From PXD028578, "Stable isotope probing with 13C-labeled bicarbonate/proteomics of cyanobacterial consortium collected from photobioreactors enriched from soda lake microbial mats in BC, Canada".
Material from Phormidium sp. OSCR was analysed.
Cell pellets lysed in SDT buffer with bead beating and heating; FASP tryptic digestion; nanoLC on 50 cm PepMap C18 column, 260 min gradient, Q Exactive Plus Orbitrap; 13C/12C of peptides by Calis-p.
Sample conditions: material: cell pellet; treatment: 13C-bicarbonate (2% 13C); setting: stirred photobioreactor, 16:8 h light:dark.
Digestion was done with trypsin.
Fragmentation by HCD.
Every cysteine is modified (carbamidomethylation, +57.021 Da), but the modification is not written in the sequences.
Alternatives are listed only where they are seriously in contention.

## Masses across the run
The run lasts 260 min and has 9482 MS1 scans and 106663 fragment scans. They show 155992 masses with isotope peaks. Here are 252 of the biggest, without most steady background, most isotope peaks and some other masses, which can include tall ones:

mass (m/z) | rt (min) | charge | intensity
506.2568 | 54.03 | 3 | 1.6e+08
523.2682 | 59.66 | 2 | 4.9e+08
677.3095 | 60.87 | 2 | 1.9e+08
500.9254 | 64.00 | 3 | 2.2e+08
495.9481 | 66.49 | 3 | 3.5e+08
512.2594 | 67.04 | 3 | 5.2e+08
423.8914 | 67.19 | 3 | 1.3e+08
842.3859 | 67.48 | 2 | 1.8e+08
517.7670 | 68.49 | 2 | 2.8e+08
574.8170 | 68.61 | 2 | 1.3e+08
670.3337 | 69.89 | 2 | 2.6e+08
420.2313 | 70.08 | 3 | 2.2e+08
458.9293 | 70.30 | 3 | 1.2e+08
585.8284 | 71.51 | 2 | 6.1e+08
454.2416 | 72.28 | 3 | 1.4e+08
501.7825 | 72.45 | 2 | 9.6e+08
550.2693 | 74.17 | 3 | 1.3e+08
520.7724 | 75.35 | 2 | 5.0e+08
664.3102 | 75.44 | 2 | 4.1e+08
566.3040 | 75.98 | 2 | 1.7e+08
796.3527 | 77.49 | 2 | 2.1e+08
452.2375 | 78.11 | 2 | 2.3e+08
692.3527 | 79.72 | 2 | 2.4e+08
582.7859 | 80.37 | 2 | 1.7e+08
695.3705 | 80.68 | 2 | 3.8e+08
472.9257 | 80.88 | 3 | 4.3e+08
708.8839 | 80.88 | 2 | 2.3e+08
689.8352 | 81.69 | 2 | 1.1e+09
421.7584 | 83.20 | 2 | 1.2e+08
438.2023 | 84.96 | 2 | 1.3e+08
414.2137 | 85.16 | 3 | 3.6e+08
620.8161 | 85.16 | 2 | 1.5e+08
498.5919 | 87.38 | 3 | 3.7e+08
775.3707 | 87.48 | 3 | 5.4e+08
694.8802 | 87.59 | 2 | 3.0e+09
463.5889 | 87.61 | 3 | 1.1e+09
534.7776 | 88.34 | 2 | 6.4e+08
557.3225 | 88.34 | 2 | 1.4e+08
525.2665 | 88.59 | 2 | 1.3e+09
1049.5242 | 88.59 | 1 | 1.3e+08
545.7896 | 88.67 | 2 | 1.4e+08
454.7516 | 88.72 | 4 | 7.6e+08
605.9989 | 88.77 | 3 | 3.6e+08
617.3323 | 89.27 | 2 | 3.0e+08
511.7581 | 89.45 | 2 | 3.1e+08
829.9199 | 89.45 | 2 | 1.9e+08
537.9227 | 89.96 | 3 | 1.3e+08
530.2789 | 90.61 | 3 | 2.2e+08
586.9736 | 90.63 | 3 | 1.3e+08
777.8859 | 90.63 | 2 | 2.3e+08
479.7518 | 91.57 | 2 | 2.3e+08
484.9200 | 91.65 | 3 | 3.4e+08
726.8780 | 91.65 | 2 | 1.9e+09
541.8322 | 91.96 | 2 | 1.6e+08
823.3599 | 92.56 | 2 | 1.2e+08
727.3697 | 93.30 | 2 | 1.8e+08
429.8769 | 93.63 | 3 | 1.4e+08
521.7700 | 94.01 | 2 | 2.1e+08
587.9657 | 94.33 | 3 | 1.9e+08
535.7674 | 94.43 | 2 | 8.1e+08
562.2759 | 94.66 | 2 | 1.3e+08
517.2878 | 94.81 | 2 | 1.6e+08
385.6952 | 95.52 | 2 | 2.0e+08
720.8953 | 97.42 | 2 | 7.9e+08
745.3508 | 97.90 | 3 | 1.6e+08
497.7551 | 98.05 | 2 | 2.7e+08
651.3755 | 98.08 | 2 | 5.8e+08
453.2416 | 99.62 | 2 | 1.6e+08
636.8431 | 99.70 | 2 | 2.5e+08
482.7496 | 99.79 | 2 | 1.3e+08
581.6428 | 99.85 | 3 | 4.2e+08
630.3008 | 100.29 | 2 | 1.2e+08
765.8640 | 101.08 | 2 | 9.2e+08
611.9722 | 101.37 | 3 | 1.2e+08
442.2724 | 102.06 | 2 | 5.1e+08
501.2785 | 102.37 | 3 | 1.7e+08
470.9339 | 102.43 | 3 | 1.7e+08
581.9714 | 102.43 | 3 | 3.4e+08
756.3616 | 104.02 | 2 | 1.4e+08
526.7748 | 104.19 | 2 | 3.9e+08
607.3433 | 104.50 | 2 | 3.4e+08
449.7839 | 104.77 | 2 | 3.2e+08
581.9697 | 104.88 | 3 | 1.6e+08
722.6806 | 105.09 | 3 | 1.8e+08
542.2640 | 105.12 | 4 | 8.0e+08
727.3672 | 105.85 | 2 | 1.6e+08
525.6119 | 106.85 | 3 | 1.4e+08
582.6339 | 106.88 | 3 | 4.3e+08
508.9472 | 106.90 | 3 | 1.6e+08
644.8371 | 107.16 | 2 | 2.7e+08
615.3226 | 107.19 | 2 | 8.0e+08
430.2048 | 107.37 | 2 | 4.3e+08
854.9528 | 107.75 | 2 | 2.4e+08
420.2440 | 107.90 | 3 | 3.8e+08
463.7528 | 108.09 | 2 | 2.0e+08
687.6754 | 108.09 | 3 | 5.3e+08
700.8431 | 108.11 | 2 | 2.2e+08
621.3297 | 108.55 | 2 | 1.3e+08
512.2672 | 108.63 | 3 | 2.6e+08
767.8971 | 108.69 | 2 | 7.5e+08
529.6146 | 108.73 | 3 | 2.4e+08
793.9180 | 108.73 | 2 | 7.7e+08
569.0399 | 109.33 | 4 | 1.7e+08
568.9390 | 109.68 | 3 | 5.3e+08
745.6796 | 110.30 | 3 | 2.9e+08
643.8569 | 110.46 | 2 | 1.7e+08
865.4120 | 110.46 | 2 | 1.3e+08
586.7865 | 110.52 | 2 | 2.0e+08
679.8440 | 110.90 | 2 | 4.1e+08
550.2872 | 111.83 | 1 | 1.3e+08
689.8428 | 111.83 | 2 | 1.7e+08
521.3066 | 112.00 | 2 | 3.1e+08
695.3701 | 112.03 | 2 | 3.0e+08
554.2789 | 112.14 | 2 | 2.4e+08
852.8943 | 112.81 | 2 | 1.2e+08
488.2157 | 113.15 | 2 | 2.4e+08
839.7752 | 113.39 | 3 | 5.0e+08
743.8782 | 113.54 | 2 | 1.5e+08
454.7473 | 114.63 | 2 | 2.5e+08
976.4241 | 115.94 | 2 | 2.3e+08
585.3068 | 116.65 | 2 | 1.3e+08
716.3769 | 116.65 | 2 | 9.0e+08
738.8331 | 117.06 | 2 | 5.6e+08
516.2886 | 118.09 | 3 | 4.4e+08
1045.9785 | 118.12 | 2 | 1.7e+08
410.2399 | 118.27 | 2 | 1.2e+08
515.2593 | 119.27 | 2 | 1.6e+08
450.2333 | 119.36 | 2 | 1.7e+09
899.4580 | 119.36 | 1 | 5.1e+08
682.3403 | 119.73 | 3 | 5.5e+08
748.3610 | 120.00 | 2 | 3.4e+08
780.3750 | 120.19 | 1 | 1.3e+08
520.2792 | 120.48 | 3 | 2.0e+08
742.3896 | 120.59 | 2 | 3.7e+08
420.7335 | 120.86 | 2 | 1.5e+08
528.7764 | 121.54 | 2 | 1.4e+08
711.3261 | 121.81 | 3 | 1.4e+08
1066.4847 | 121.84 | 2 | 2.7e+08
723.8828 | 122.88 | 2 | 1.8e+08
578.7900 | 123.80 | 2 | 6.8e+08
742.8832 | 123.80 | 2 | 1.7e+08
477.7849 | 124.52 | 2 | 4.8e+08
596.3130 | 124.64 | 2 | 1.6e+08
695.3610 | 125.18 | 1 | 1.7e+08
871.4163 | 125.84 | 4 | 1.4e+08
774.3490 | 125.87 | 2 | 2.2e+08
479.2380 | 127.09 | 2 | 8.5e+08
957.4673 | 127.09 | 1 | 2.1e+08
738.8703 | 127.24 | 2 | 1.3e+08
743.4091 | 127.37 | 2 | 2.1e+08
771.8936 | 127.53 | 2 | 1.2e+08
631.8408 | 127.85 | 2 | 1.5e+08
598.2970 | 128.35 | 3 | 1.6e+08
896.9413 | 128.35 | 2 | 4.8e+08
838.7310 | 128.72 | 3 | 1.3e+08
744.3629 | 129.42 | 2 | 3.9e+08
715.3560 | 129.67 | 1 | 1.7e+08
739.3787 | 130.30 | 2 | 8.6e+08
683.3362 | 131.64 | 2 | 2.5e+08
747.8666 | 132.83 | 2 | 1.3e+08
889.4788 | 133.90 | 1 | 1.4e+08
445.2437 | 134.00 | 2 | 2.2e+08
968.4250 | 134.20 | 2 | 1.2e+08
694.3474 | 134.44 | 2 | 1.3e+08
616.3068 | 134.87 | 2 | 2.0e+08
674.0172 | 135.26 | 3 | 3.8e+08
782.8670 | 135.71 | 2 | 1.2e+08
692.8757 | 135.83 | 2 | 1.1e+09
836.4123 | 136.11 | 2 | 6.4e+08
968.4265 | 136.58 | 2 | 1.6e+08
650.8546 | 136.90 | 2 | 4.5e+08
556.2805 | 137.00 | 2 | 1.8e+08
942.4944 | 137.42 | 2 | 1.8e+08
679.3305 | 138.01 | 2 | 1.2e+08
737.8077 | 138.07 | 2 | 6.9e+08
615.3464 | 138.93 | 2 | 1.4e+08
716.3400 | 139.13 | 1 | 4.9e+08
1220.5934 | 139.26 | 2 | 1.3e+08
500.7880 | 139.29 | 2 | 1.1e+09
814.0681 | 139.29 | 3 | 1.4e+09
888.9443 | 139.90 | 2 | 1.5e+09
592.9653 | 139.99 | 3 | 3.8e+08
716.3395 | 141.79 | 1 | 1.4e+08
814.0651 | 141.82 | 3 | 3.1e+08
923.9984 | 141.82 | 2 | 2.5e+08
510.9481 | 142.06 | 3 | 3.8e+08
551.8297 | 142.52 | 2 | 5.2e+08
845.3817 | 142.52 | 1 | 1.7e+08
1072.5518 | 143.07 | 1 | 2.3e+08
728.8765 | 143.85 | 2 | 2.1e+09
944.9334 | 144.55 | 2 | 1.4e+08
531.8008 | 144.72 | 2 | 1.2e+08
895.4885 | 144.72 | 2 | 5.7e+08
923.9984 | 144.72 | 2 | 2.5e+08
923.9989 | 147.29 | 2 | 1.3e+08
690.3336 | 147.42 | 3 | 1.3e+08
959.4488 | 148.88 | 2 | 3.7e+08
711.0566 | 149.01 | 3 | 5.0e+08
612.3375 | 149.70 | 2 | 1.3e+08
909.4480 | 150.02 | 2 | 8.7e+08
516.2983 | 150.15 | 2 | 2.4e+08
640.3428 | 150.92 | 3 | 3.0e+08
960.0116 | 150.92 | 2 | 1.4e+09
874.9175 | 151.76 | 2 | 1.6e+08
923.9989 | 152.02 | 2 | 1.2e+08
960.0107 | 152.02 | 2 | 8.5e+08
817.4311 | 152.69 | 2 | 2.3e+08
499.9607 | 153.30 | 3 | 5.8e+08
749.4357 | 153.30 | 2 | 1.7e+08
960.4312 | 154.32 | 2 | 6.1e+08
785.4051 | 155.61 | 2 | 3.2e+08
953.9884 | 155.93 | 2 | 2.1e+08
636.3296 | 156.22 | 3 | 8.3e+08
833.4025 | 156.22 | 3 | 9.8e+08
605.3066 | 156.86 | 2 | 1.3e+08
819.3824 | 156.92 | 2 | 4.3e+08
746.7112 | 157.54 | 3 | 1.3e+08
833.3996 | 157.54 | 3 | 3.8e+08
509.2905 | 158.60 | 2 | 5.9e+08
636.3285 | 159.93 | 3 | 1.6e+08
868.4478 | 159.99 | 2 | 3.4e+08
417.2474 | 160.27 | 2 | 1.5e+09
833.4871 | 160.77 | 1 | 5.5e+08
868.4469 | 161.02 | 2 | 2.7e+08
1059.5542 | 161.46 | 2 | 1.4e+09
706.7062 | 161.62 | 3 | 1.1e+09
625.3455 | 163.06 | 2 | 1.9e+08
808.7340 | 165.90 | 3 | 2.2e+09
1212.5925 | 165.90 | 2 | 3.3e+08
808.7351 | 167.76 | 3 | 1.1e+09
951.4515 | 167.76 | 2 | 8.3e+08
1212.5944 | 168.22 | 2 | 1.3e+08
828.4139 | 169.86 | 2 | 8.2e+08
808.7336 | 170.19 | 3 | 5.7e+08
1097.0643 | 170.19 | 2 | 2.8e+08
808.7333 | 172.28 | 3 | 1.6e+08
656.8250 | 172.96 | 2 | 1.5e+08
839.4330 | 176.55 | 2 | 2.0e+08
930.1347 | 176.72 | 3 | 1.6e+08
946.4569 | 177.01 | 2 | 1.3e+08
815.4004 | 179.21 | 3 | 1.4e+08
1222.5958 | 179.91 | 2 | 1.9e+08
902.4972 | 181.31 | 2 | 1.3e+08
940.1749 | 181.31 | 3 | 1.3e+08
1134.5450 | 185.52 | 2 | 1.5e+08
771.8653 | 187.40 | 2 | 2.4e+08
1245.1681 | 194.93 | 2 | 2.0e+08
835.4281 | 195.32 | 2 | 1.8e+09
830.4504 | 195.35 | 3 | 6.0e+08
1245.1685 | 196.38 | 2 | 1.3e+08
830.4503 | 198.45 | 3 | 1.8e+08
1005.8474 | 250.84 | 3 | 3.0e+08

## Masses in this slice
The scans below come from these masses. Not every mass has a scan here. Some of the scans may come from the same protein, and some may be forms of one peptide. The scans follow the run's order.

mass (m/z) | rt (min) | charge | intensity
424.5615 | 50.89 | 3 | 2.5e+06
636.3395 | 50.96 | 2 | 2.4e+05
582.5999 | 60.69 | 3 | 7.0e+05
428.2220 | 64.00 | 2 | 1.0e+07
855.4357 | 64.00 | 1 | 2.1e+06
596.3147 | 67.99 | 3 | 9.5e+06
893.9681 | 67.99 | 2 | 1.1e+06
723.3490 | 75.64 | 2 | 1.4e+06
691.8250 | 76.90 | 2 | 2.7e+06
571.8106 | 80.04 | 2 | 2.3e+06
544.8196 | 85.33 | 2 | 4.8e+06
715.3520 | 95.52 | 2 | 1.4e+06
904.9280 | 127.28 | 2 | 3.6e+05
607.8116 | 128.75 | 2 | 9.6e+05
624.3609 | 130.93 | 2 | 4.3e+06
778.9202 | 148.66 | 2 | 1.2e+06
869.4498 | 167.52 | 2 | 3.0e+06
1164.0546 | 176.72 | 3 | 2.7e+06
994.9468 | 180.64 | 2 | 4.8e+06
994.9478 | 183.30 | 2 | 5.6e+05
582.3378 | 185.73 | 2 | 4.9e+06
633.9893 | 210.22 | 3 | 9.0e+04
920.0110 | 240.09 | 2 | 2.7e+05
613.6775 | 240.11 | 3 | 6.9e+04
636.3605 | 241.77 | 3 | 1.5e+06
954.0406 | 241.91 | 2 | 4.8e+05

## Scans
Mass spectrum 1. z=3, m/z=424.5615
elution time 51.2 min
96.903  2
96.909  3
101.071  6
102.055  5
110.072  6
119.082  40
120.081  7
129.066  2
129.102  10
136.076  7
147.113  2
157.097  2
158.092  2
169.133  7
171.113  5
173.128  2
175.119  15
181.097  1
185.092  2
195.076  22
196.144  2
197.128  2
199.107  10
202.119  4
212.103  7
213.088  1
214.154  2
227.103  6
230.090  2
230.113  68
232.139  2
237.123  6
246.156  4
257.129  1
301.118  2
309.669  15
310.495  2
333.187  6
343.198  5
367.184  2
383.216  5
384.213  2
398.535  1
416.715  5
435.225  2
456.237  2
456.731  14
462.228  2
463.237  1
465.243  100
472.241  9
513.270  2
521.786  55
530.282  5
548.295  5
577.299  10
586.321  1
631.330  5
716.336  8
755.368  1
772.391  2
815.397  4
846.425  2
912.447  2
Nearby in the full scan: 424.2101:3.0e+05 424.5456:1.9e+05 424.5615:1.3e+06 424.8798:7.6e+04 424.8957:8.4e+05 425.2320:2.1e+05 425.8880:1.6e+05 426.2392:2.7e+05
Candidate sequences:
1. TQIPVDRETGR, high, 99%
Identified fragments: Q immonium (101.071) | E immonium (102.055) | y(1)-NH3 (158.092) | int PV-CO (169.133) | y(1) (175.119) | int PV (197.128) | a(2) (202.119) | b(2)-H2O (212.103) | b(2)-NH3 (213.088) | b(2) (230.113) | y(2) (232.139) | y(5)++ (309.669) | y(8)+++ (310.495) | y(3) (333.187) | b(3) (343.198) | y(6)++ (367.184) | y(7)++ (416.715) | y(8)-H2O++ (456.237) | y(8)-NH3++ (456.731) | y(4) (462.228) | y(8)++ (465.243) | y(9)-NH3++ (513.270) | y(9)++ (521.786) | y(10)-NH3++ (577.299) | y(6)-NH3 (716.336) | y(7)-NH3 (815.397) | y(8)-NH3 (912.447)

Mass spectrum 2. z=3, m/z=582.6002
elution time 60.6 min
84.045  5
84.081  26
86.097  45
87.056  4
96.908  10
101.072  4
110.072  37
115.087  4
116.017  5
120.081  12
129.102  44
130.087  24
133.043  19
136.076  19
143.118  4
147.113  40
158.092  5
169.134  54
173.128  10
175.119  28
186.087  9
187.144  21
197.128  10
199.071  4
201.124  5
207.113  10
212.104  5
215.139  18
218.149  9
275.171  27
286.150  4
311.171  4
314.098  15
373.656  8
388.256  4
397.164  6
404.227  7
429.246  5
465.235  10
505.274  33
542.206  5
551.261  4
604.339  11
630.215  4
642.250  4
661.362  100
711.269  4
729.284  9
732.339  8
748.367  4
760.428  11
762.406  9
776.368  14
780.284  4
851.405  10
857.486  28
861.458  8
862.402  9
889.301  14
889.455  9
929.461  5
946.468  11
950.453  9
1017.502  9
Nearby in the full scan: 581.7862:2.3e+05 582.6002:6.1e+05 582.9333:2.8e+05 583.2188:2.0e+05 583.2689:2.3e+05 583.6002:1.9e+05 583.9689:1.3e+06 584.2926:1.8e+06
Candidate sequences:
1. VCHMNSCPVGVTTQR, high, 99%
Identified fragments: Q-NH3 immonium (84.045) | N immonium (87.056) | Q immonium (101.072) | H immonium (110.072) | C(cam) immonium (133.043) | y(1)-NH3 (158.092) | y(1) (175.119) | y(2)-NH3 (286.150) | b(3) (397.164) | y(3) (404.227) | y(8)++ (429.246) | y(4) (505.274) | y(5) (604.339) | b(5) (642.250) | y(6) (661.362) | b(6)-H2O (711.269) | b(6) (729.284) | y(7) (760.428) | y(8) (857.486) | b(7) (889.301) | y(9) (1017.502)

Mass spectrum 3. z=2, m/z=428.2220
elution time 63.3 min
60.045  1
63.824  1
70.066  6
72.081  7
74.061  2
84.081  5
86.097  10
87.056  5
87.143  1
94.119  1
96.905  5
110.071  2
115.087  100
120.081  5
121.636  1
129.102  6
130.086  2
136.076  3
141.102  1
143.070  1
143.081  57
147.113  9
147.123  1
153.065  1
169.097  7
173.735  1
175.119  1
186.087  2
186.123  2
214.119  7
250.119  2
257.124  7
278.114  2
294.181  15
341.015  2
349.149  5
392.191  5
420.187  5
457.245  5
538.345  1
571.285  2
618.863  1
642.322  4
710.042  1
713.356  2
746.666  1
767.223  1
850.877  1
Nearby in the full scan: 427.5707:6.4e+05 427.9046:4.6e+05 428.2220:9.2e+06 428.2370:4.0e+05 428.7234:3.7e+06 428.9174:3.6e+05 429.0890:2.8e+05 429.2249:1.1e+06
Candidate sequences:
1. AAAANYFK, high, 99%
Identified fragments: K-NH3 immonium (84.081) | N immonium (87.056) | a(2) (115.087) | F immonium (120.081) | y(1)-H2O (129.102) | y(1)-NH3 (130.086) | Y immonium (136.076) | b(2) (143.081) | y(1) (147.113) | int AN (186.087) | a(3) (186.123) | b(3) (214.119) | int NY-CO (250.119) | int AAN (257.124) | int NY (278.114) | y(2) (294.181) | int ANY (349.149) | int AANY (420.187) | y(3) (457.245) | y(4) (571.285) | y(5) (642.322) | y(6) (713.356)

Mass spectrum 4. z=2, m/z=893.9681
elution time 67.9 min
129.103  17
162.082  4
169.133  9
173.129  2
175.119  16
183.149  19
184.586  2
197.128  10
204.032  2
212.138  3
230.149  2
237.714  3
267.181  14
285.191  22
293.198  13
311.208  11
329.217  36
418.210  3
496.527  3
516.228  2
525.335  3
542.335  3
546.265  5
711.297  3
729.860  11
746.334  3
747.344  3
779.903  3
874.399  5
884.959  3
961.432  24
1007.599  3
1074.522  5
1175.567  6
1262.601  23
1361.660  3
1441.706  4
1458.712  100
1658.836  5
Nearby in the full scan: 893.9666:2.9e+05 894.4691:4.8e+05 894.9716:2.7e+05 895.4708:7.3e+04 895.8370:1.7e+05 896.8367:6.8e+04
Candidate sequences:
1. KTVPVSTISQAEQQDR, high, 99%
Identified fragments: int VP-CO (169.133) | y(1) (175.119) | int VP (197.128) | b(2)-H2O (212.138) | b(2) (230.149) | b(3)-H2O (311.208) | b(3) (329.217) | y(3) (418.210) | b(5) (525.335) | y(4) (546.265) | y(13)++ (729.860) | y(6) (746.334) | y(7) (874.399) | precursor-H2O++ (884.959) | y(8) (961.432) | y(9) (1074.522) | y(10) (1175.567) | y(11) (1262.601) | y(12) (1361.660) | y(13)-NH3 (1441.706) | y(13) (1458.712) | y(15) (1658.836)

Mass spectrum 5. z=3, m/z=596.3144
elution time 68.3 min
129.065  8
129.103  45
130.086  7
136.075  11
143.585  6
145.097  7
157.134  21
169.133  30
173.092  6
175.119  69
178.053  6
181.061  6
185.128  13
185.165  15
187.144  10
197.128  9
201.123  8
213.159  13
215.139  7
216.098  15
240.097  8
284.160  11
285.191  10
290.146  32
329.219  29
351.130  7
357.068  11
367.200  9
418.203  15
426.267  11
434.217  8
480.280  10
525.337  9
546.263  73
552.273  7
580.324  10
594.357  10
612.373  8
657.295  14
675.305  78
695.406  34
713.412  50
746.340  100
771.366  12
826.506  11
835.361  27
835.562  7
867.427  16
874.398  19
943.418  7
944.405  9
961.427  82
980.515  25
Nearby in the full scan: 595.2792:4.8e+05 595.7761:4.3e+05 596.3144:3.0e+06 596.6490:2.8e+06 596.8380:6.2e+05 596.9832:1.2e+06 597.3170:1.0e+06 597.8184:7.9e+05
The same neutral mass as scan 4, in a different charge state and at about the same time. The peaks in common include that scan's b(3), b(5), y(1), y(3), y(4), y(6), y(7) and y(8).
Candidate sequences:
1. KTVPVSTISQAEQQDR, high, 99%
Identified fragments: int VP-CO (169.133) | y(1) (175.119) | int TI-CO (187.144) | int VP (197.128) | int TV (201.123) | int TI (215.139) | int SQ (216.098) | int PVS (284.160) | y(2) (290.146) | b(3) (329.219) | y(3) (418.203) | b(4) (426.267) | b(5) (525.337) | y(4) (546.263) | b(6)-H2O (594.357) | b(6) (612.373) | y(5)-H2O (657.295) | y(5) (675.305) | b(7)-H2O (695.406) | b(7) (713.412) | y(6) (746.340) | b(8) (826.506) | y(7) (874.398) | y(8)-H2O (943.418) | y(8)-NH3 (944.405) | y(8) (961.427)

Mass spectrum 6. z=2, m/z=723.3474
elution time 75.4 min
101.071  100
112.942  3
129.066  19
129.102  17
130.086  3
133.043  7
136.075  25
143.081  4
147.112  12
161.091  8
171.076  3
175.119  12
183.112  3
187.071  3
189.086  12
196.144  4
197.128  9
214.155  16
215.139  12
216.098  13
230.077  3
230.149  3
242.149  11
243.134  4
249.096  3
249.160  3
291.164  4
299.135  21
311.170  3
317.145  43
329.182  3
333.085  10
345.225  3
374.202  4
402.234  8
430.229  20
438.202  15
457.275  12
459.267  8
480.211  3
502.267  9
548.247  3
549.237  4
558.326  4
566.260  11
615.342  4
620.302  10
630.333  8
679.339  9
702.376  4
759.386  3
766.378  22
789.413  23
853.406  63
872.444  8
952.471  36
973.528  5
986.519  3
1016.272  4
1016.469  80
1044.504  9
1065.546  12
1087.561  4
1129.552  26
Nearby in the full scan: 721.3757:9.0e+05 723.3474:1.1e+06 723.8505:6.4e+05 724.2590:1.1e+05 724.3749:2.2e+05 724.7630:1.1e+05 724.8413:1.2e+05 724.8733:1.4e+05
Candidate sequences:
1. TSQIYSSIQM(ox)GSK, high, 99%
Identified fragments: Q immonium (101.071) | y(1)-H2O (129.102) | y(1)-NH3 (130.086) | Y immonium (136.075) | y(1) (147.112) | a(2) (161.091) | b(2)-H2O (171.076) | b(2) (189.086) | int QI-CO (214.155) | int SQ (216.098) | int QI (242.149) | y(3) (291.164) | b(3)-H2O (299.135) | int SQI-H2O (311.170) | b(3) (317.145) | int SQI (329.182) | y(4)-CH4SO (374.202) | a(4) (402.234) | b(4) (430.229) | y(4) (438.202) | y(5)-H2O (548.247) | y(5)-NH3 (549.237) | y(5) (566.260) | y(6)-CH4SO (615.342) | y(11)-H2O++ (620.302) | y(6) (679.339) | y(7)-CH4SO (702.376) | y(7) (766.378) | y(8)-CH4SO (789.413) | y(8) (853.406) | y(9)-CH4SO (952.471) | y(9) (1016.469) | y(10) (1129.552)

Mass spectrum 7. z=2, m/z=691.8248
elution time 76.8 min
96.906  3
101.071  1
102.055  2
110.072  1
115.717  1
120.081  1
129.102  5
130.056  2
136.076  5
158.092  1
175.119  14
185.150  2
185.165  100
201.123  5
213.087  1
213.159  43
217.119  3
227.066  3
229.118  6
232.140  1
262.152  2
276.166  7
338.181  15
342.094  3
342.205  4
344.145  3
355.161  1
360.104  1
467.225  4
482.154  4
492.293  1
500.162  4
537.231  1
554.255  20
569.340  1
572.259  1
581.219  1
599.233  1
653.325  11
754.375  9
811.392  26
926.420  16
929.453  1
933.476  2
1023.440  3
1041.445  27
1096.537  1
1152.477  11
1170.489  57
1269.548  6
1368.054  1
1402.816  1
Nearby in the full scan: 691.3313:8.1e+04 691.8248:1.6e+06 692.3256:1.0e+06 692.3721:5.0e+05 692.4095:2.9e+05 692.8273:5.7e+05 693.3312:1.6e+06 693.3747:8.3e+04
Candidate sequences:
1. IVEDDGTVSEYR, high, 99%
Identified fragments: E immonium (102.055) | Y immonium (136.076) | y(1)-NH3 (158.092) | y(1) (175.119) | a(2) (185.165) | int TV (201.123) | b(2) (213.159) | int VE (229.118) | y(2) (338.181) | int EDD-H2O (342.094) | b(3) (342.205) | int VED (344.145) | int EDD (360.104) | y(3) (467.225) | y(4)-NH3 (537.231) | y(4) (554.255) | b(5) (572.259) | y(5) (653.325) | y(6) (754.375) | y(7) (811.392) | y(8) (926.420) | y(9)-H2O (1023.440) | y(9) (1041.445) | y(10)-H2O (1152.477) | y(10) (1170.489) | y(11) (1269.548)

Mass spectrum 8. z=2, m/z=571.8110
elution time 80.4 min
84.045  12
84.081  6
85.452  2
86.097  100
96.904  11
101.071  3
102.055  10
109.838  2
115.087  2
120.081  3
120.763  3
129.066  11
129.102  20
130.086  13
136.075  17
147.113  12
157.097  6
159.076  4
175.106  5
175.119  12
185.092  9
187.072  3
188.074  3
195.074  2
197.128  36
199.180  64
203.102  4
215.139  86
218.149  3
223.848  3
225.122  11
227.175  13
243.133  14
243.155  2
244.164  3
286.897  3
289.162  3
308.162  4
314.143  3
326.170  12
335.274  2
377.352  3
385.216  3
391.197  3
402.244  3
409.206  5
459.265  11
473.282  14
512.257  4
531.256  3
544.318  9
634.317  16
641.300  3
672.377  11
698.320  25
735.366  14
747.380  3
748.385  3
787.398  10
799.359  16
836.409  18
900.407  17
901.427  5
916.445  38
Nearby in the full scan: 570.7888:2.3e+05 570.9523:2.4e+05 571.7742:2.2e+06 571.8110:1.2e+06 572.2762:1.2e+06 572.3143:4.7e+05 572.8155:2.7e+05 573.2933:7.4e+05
Candidate sequences:
1. LIEDQAALNR, high, 99%
Identified fragments: E-H2O immonium (84.045) | L/I immonium (86.097) | Q immonium (101.071) | E immonium (102.055) | y(1) (175.119) | a(2) (199.180) | b(2) (227.175) | y(2) (289.162) | y(3)-NH3 (385.216) | y(3) (402.244) | y(4) (473.282) | y(5) (544.318) | y(6) (672.377) | y(7) (787.398) | y(8) (916.445)

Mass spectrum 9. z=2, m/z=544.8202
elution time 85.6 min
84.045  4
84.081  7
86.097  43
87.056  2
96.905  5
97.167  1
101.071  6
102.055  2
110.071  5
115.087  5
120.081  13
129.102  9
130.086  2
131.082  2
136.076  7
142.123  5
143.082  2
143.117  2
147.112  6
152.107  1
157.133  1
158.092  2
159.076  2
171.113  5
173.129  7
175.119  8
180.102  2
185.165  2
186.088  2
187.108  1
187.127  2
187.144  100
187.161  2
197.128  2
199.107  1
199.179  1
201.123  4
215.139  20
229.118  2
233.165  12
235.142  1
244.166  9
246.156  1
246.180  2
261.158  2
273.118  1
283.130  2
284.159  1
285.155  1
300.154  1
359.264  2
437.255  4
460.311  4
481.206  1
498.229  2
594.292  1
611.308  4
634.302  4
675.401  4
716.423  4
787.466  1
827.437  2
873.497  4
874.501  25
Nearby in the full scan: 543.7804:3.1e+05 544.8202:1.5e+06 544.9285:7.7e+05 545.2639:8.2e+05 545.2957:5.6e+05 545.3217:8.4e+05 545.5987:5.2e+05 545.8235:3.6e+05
Candidate sequences:
1. TISANAATIVK, high, 99%
Identified fragments: K-NH3 immonium (84.081) | L/I immonium (86.097) | N immonium (87.056) | int AA-CO (115.087) | y(1)-H2O (129.102) | y(1)-NH3 (130.086) | int SA-CO (131.082) | int AA (143.082) | y(1) (147.112) | int AN-CO (158.092) | int SA (159.076) | int IS-CO (173.129) | int AN (186.088) | a(2) (187.144) | b(2)-H2O (197.128) | int IS (201.123) | b(2) (215.139) | y(2) (246.180) | int SAN (273.118) | b(3)-H2O (284.159) | y(3) (359.264) | y(4) (460.311) | b(7)-H2O (611.308) | y(7) (716.423) | y(8) (787.466) | y(9) (874.501)

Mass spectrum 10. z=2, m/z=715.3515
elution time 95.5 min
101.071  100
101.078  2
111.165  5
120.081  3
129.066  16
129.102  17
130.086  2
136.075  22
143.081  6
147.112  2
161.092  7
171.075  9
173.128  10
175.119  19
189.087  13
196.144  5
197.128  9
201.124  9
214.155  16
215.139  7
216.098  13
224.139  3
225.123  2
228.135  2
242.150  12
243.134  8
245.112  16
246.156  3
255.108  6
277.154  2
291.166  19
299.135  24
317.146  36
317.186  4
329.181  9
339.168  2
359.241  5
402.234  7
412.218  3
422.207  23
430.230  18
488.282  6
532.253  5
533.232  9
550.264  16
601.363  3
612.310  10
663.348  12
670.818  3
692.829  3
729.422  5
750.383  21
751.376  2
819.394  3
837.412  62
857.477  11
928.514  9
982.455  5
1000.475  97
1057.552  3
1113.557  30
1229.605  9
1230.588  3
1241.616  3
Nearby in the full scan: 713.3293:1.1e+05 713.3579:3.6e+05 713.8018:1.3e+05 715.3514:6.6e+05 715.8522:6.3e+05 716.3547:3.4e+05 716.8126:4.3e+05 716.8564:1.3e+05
Against scan 6, this peptide measures about 15.99 Da lighter. The peaks in common include that scan's b(2), b(3), b(4), y(1) and y(3). Shifted by that mass: scan 6's y(4) to 422.207, y(5) to 550.264, y(6) to 663.348, y(7) to 750.383, y(8) to 837.412.
Candidate sequences:
1. TSQIYSSIQMGSK, high, 99%
Identified fragments: Q immonium (101.071) | y(1)-H2O (129.102) | y(1)-NH3 (130.086) | Y immonium (136.075) | y(1) (147.112) | a(2) (161.092) | b(2)-H2O (171.075) | int SI-CO (173.128) | b(2) (189.087) | int SI (201.124) | int QI-CO (214.155) | int SQ (216.098) | int QI (242.150) | int IY (277.154) | y(3) (291.166) | b(3)-H2O (299.135) | b(3) (317.146) | int SQI (329.181) | a(4) (402.234) | b(4)-H2O (412.218) | y(4) (422.207) | b(4) (430.230) | y(5)-H2O (532.253) | y(5) (550.264) | y(11)-H2O++ (612.310) | y(6) (663.348) | y(7) (750.383) | y(8)-H2O (819.394) | y(8) (837.412) | y(9) (1000.475) | y(10) (1113.557) | y(11) (1241.616)

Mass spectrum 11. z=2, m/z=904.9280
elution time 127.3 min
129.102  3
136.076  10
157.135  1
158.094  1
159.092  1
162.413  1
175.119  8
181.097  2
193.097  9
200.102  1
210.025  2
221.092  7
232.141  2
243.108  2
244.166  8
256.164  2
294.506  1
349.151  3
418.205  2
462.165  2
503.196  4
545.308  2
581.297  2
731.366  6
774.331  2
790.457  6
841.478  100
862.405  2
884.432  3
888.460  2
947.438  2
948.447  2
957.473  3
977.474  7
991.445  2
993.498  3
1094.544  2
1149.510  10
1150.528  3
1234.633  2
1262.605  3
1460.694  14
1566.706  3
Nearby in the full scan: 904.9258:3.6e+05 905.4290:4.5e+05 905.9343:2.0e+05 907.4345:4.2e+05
Candidate sequences:
1. GYQPTLGTEMGELQER, high, 99%
Identified fragments: Y immonium (136.076) | y(1)-NH3 (158.094) | y(1) (175.119) | a(2) (193.097) | b(2) (221.092) | b(3) (349.151) | y(4) (545.308) | y(6) (731.366) | y(7) (862.405) | b(9) (947.438) | b(9) isotope (948.447) | y(8) (991.445) | y(10) (1149.510) | y(11) (1262.605) | y(13) (1460.694)

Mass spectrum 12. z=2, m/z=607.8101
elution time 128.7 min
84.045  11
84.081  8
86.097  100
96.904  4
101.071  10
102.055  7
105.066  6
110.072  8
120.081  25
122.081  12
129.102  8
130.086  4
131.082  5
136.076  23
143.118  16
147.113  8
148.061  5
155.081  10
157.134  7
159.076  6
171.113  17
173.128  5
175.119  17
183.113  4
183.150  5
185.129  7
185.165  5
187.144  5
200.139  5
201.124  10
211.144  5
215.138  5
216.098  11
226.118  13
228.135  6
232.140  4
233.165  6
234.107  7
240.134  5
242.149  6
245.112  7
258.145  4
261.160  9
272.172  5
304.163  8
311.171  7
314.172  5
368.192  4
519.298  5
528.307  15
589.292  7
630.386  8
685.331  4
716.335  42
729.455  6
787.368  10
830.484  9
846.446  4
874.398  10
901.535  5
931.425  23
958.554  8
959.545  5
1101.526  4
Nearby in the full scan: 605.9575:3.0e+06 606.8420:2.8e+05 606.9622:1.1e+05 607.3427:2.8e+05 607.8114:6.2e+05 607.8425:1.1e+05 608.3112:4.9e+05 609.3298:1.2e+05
Candidate sequences:
1. LGLGSAPWERE, high, 99%
Identified fragments: E-H2O immonium (84.045) | L/I immonium (86.097) | E immonium (102.055) | a(2) (143.118) | y(1) (148.061) | b(2) (171.113) | int GSA (216.098) | int GLG (228.135) | int LGS-H2O (240.134) | int LGS (258.145) | y(2) (304.163) | y(5) (716.335) | y(6) (787.368) | y(7) (874.398) | y(8) (931.425) | y(10) (1101.526)

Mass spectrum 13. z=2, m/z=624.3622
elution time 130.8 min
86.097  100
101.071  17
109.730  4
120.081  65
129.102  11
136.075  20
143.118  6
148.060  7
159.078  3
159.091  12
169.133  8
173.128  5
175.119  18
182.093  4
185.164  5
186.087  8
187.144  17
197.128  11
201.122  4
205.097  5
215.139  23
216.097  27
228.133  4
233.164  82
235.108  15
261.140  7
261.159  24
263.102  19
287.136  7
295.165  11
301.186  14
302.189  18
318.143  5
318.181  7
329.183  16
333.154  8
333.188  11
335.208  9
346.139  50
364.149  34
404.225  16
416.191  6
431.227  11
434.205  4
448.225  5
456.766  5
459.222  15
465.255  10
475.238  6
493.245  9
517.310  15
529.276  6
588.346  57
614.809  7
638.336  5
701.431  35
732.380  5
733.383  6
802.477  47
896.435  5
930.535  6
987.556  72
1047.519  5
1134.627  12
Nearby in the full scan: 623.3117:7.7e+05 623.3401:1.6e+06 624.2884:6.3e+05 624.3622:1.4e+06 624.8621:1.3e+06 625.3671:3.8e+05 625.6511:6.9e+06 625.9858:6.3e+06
Candidate sequences:
1. IFGQTIAIAASR, high, 99%
Identified fragments: L/I immonium (86.097) | Q immonium (101.071) | F immonium (120.081) | int AS (159.078) | y(1) (175.119) | int GQ (186.087) | int TI-CO (187.144) | int TI-H2O (197.128) | int FG (205.097) | int TI (215.139) | a(2) (233.164) | b(2) (261.159) | int GQT (287.136) | b(3) (318.181) | int FGQ (333.154) | y(3) (333.188) | y(4) (404.225) | int FGQT (434.205) | y(9)-H2O++ (456.766) | y(5) (517.310) | b(5)-H2O (529.276) | y(6) (588.346) | y(7) (701.431) | y(8) (802.477) | y(9) (930.535) | y(10) (987.556) | y(11) (1134.627)

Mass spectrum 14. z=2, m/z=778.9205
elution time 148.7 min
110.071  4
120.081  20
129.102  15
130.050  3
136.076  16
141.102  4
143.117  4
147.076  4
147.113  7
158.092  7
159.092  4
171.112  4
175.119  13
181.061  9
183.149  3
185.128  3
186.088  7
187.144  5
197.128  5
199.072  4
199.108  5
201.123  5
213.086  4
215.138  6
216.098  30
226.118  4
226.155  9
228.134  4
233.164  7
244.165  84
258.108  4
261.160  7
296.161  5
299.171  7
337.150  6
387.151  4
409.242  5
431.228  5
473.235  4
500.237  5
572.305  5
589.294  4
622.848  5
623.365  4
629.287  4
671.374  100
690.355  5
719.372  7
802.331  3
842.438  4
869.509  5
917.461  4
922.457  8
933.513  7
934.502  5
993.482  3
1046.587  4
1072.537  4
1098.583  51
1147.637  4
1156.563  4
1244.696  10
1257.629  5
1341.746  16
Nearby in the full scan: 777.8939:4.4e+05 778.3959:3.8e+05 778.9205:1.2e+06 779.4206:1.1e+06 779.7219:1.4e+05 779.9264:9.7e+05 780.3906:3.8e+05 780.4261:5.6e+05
Candidate sequences:
1. SQPPTITLFVNDPK, high, 99%
Identified fragments: F immonium (120.081) | y(1)-H2O (129.102) | y(1) (147.113) | int PT-CO (171.112) | int TI-CO (187.144) | int TI-H2O (197.128) | b(2)-NH3 (199.072) | int PT (199.108) | int DP (213.086) | int TI (215.138) | b(2) (216.098) | int QP (226.118) | y(2)-H2O (226.155) | int LF-CO (233.164) | y(2) (244.165) | int LF (261.160) | int PPT (296.161) | int PPTI (409.242) | y(4) (473.235) | y(5) (572.305) | y(11)++ (622.848) | y(12)++ (671.374) | y(6) (719.372) | y(9) (1046.587) | y(10) (1147.637) | y(11) (1244.696) | y(12) (1341.746)

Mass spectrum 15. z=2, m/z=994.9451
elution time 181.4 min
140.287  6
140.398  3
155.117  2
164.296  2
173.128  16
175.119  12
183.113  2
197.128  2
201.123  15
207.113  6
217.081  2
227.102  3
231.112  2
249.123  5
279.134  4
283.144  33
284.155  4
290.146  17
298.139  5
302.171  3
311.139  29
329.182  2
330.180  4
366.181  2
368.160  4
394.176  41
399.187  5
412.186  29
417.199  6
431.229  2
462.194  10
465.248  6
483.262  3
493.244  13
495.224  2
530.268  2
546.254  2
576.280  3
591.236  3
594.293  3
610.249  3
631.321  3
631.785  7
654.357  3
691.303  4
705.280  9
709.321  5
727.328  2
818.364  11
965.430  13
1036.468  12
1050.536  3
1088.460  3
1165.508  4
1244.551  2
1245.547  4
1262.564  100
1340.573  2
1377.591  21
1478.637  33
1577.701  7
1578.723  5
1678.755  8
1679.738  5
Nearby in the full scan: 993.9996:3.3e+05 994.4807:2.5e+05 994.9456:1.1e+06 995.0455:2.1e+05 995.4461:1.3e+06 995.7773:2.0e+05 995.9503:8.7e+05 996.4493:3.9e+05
Candidate sequences: no reliable match

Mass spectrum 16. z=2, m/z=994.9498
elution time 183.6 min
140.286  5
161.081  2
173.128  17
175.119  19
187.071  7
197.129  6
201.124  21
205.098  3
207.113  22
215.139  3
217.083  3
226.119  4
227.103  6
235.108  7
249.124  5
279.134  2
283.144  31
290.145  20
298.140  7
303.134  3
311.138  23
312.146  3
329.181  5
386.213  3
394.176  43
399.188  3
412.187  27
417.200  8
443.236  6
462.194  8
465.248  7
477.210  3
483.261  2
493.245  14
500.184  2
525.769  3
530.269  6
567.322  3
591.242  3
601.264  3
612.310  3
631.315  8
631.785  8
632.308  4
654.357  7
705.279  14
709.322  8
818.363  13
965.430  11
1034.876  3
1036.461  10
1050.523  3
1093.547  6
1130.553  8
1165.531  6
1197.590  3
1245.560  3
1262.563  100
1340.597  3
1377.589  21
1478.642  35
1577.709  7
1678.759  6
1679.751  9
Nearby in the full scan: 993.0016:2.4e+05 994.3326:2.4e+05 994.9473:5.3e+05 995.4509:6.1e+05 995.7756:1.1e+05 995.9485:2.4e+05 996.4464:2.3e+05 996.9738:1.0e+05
Candidate sequences: no confident match

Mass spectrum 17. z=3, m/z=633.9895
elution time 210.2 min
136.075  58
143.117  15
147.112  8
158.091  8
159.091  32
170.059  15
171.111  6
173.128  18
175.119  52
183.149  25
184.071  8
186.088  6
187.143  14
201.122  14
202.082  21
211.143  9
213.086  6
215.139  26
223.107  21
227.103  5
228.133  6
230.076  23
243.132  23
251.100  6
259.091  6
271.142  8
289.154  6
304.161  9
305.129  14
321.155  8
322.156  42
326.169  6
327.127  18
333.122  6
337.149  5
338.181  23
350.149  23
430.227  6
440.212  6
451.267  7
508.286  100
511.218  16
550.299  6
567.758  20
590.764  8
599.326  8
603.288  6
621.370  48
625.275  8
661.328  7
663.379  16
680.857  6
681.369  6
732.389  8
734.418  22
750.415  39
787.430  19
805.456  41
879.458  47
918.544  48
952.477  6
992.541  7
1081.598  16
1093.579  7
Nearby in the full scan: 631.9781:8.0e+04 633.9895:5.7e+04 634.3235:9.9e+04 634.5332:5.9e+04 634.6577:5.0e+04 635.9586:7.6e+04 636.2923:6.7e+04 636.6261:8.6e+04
Candidate sequences:
1. NDPIYGFTLEEIGLYR, high, 99%
Identified fragments: Y immonium (136.075) | int IG-CO (143.117) | y(1)-NH3 (158.091) | int IG (171.111) | y(1) (175.119) | int PI-CO (183.149) | int TL-CO (187.143) | a(2) (202.082) | int PI (211.143) | int DP (213.086) | int TL (215.139) | b(2) (230.076) | int LE (243.132) | int EE (259.091) | y(2)-NH3 (321.155) | int DPI (326.169) | b(3) (327.127) | y(2) (338.181) | b(4) (440.212) | y(3) (451.267) | y(4) (508.286) | y(5) (621.370) | y(6) (750.415) | y(13)++ (787.430) | y(7) (879.458) | y(8) (992.541) | y(9) (1093.579)

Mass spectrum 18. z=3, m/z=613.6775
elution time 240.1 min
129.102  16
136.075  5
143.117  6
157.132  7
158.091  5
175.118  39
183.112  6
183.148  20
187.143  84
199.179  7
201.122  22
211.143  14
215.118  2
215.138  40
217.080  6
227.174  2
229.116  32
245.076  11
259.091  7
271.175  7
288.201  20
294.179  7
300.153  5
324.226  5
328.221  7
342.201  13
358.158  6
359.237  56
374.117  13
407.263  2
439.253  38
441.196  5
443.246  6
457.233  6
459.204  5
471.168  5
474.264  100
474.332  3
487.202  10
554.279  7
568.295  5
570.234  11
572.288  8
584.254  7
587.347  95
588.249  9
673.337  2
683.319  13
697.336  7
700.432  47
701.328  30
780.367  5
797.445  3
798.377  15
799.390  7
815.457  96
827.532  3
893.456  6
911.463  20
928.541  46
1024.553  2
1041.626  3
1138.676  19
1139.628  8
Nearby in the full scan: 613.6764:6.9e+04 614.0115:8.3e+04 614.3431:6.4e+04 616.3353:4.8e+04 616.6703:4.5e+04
Candidate sequences:
1. TLIDEEPLLDLLDAIR, high, 99%
Identified fragments: y(1)-NH3 (158.091) | y(1) (175.118) | int PL-CO (183.148) | a(2) (187.143) | int LI-CO (199.179) | int ID-CO (201.122) | int PL (211.143) | b(2) (215.138) | int DE-CO (217.080) | int LI (227.174) | int ID (229.116) | int DE (245.076) | int EE (259.091) | y(2)-NH3 (271.175) | y(2) (288.201) | y(5)++ (294.179) | int LDA (300.153) | int PLL (324.226) | b(3) (328.221) | int LID (342.201) | int IDE (358.158) | y(3) (359.237) | int DEE (374.117) | int PLLD (439.253) | b(4) (443.246) | y(4)-NH3 (457.233) | int DEEP (471.168) | y(4) (474.264) | int IDEE (487.202) | b(5)-H2O (554.279) | b(5) (572.288) | y(5) (587.347) | a(6) (673.337) | b(6)-H2O (683.319) | y(6) (700.432) | b(6) (701.328) | b(7)-H2O (780.367) | y(7)-H2O (797.445) | b(7) (798.377) | y(7) (815.457) | b(8)-H2O (893.456) | b(8) (911.463) | y(8) (928.541) | b(9) (1024.553) | y(9) (1041.626) | y(10) (1138.676)

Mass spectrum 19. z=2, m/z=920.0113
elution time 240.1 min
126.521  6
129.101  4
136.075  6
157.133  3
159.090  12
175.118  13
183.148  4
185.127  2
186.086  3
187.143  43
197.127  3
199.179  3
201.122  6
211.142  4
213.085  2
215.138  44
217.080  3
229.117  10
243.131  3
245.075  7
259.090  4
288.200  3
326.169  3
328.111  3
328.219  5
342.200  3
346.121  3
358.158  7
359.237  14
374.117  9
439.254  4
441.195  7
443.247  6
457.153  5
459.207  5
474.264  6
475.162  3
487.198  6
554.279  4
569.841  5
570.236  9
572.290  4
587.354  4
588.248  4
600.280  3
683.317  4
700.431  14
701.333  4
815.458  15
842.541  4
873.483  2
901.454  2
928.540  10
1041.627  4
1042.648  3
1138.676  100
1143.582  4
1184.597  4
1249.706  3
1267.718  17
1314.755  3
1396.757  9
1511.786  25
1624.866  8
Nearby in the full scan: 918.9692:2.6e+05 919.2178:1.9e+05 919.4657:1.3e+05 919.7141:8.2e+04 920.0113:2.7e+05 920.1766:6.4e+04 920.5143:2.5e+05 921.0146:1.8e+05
Same neutral mass as scan 18, in a different charge state and at about the same time. Shared peaks include that scan's y(2), y(3), y(4), y(6), y(7), y(8), y(9) and y(10).
Candidate sequences:
1. TLIDEEPLLDLLDAIR, high, 99%
Identified fragments: int AI-CO (157.133) | y(1) (175.118) | int PL-CO (183.148) | int AI (185.127) | a(2) (187.143) | b(2)-H2O (197.127) | int ID-CO (201.122) | int PL (211.142) | b(2) (215.138) | int DE-CO (217.080) | int ID (229.117) | int DE (245.075) | int EE (259.090) | y(2) (288.200) | b(3) (328.219) | int LID (342.200) | int IDE (358.158) | y(3) (359.237) | int DEE (374.117) | int PLLD (439.254) | b(4) (443.247) | y(4) (474.264) | int IDEE (487.198) | b(5)-H2O (554.279) | y(10)++ (569.841) | b(5) (572.290) | b(6)-H2O (683.317) | y(6) (700.431) | b(6) (701.333) | y(7) (815.458) | y(8) (928.540) | y(9) (1041.627) | y(10) (1138.676) | y(11)-H2O (1249.706) | y(11) (1267.718) | y(12) (1396.757) | y(13) (1511.786) | y(14) (1624.866)

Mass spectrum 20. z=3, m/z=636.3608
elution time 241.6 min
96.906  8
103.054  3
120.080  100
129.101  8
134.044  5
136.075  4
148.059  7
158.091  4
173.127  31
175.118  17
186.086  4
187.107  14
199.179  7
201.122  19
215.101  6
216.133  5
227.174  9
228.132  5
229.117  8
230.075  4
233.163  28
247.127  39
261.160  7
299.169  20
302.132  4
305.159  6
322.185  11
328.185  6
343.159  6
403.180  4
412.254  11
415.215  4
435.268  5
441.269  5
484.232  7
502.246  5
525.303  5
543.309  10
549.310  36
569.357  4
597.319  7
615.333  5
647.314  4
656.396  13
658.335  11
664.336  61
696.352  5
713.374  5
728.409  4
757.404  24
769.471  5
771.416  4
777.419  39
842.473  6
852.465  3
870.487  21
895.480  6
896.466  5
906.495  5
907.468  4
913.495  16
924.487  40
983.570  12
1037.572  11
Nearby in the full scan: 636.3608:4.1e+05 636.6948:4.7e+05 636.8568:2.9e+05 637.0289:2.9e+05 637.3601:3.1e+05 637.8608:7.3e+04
Candidate sequences:
1. DVSKLDVLLFIDNIFR, high, 99%
Identified fragments: F immonium (120.080) | y(1)-NH3 (158.091) | y(1) (175.118) | a(2) (187.107) | int LL-CO (199.179) | int LD-CO (201.122) | b(2) (215.101) | int SK (216.133) | int LL (227.174) | int NI (228.132) | int LD (229.117) | int DN (230.075) | int LF-CO (233.163) | int LF (261.160) | b(3) (302.132) | y(2)-NH3 (305.159) | y(2) (322.185) | int LDV (328.185) | int IDN (343.159) | y(3) (435.268) | int LDVL (441.269) | b(5)-H2O (525.303) | b(5) (543.309) | y(4) (549.310) | y(5)-NH3 (647.314) | b(6) (658.335) | y(5) (664.336) | b(7) (757.404) | y(6) (777.419) | b(8) (870.487) | y(7)-NH3 (907.468) | y(7) (924.487) | b(9) (983.570) | y(8) (1037.572)

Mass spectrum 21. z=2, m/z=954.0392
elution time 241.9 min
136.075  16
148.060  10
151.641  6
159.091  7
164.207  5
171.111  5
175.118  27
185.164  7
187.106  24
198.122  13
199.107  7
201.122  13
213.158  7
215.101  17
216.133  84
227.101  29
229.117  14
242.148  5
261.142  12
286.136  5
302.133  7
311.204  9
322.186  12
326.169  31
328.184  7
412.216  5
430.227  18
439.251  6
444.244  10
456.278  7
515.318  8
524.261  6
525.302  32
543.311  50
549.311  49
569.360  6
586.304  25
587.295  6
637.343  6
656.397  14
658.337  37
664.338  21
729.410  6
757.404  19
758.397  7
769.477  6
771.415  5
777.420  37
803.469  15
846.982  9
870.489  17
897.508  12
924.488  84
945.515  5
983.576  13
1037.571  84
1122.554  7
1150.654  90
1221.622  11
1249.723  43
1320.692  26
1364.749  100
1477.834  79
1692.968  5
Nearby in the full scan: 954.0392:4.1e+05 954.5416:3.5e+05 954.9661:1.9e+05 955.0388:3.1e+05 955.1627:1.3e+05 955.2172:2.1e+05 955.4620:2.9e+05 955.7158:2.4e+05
Same neutral mass as scan 20, at another charge and at about the same time. The peaks in common include that scan's b(9), y(1), y(2), y(4), y(5), y(6), y(7) and y(8).
Candidate sequences:
1. DVSKLDVLLFIDNIFR, high, 99%
Identified fragments: y(1) (175.118) | int VL-CO (185.164) | a(2) (187.106) | int SK-H2O (198.122) | int LD-CO (201.122) | int VL (213.158) | b(2) (215.101) | int SK (216.133) | int LD (229.117) | b(3) (302.133) | y(2) (322.186) | int LDV (328.184) | b(4)-H2O (412.216) | b(4) (430.227) | int SKLD (444.244) | int KLDV (456.278) | a(5) (515.318) | b(5)-H2O (525.302) | b(5) (543.311) | y(4) (549.311) | b(6) (658.337) | y(5) (664.338) | a(7) (729.410) | b(7) (757.404) | y(6) (777.420) | y(13)++ (803.469) | y(14)++ (846.982) | b(8) (870.489) | y(7) (924.488) | precursor-NH3++ (945.515) | b(9) (983.576) | y(8) (1037.571) | y(9) (1150.654) | y(10) (1249.723) | y(11) (1364.749) | y(12) (1477.834) | y(14) (1692.968)

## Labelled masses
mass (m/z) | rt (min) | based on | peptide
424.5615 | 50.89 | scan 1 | TQIPVDRETGR
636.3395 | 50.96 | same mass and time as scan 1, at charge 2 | TQIPVDRETGR
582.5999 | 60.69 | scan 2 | VCHMNSCPVGVTTQR
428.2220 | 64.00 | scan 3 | AAAANYFK
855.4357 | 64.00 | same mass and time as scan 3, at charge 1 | AAAANYFK
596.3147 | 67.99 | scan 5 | KTVPVSTISQAEQQDR
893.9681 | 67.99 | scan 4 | KTVPVSTISQAEQQDR
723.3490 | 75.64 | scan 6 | TSQIYSSIQM(ox)GSK
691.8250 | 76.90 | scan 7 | IVEDDGTVSEYR
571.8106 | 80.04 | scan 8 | LIEDQAALNR
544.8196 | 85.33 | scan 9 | TISANAATIVK
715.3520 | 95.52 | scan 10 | TSQIYSSIQMGSK
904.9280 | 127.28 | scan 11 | GYQPTLGTEMGELQER
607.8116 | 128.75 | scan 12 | LGLGSAPWERE
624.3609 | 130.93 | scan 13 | IFGQTIAIAASR
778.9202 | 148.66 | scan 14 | SQPPTITLFVNDPK
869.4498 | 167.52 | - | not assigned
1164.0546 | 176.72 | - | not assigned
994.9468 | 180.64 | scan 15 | not assigned
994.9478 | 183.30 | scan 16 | not assigned
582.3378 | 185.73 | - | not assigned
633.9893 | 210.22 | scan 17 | NDPIYGFTLEEIGLYR
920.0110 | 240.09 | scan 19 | TLIDEEPLLDLLDAIR
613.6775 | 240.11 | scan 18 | TLIDEEPLLDLLDAIR
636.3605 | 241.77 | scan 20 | DVSKLDVLLFIDNIFR
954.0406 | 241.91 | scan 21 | DVSKLDVLLFIDNIFR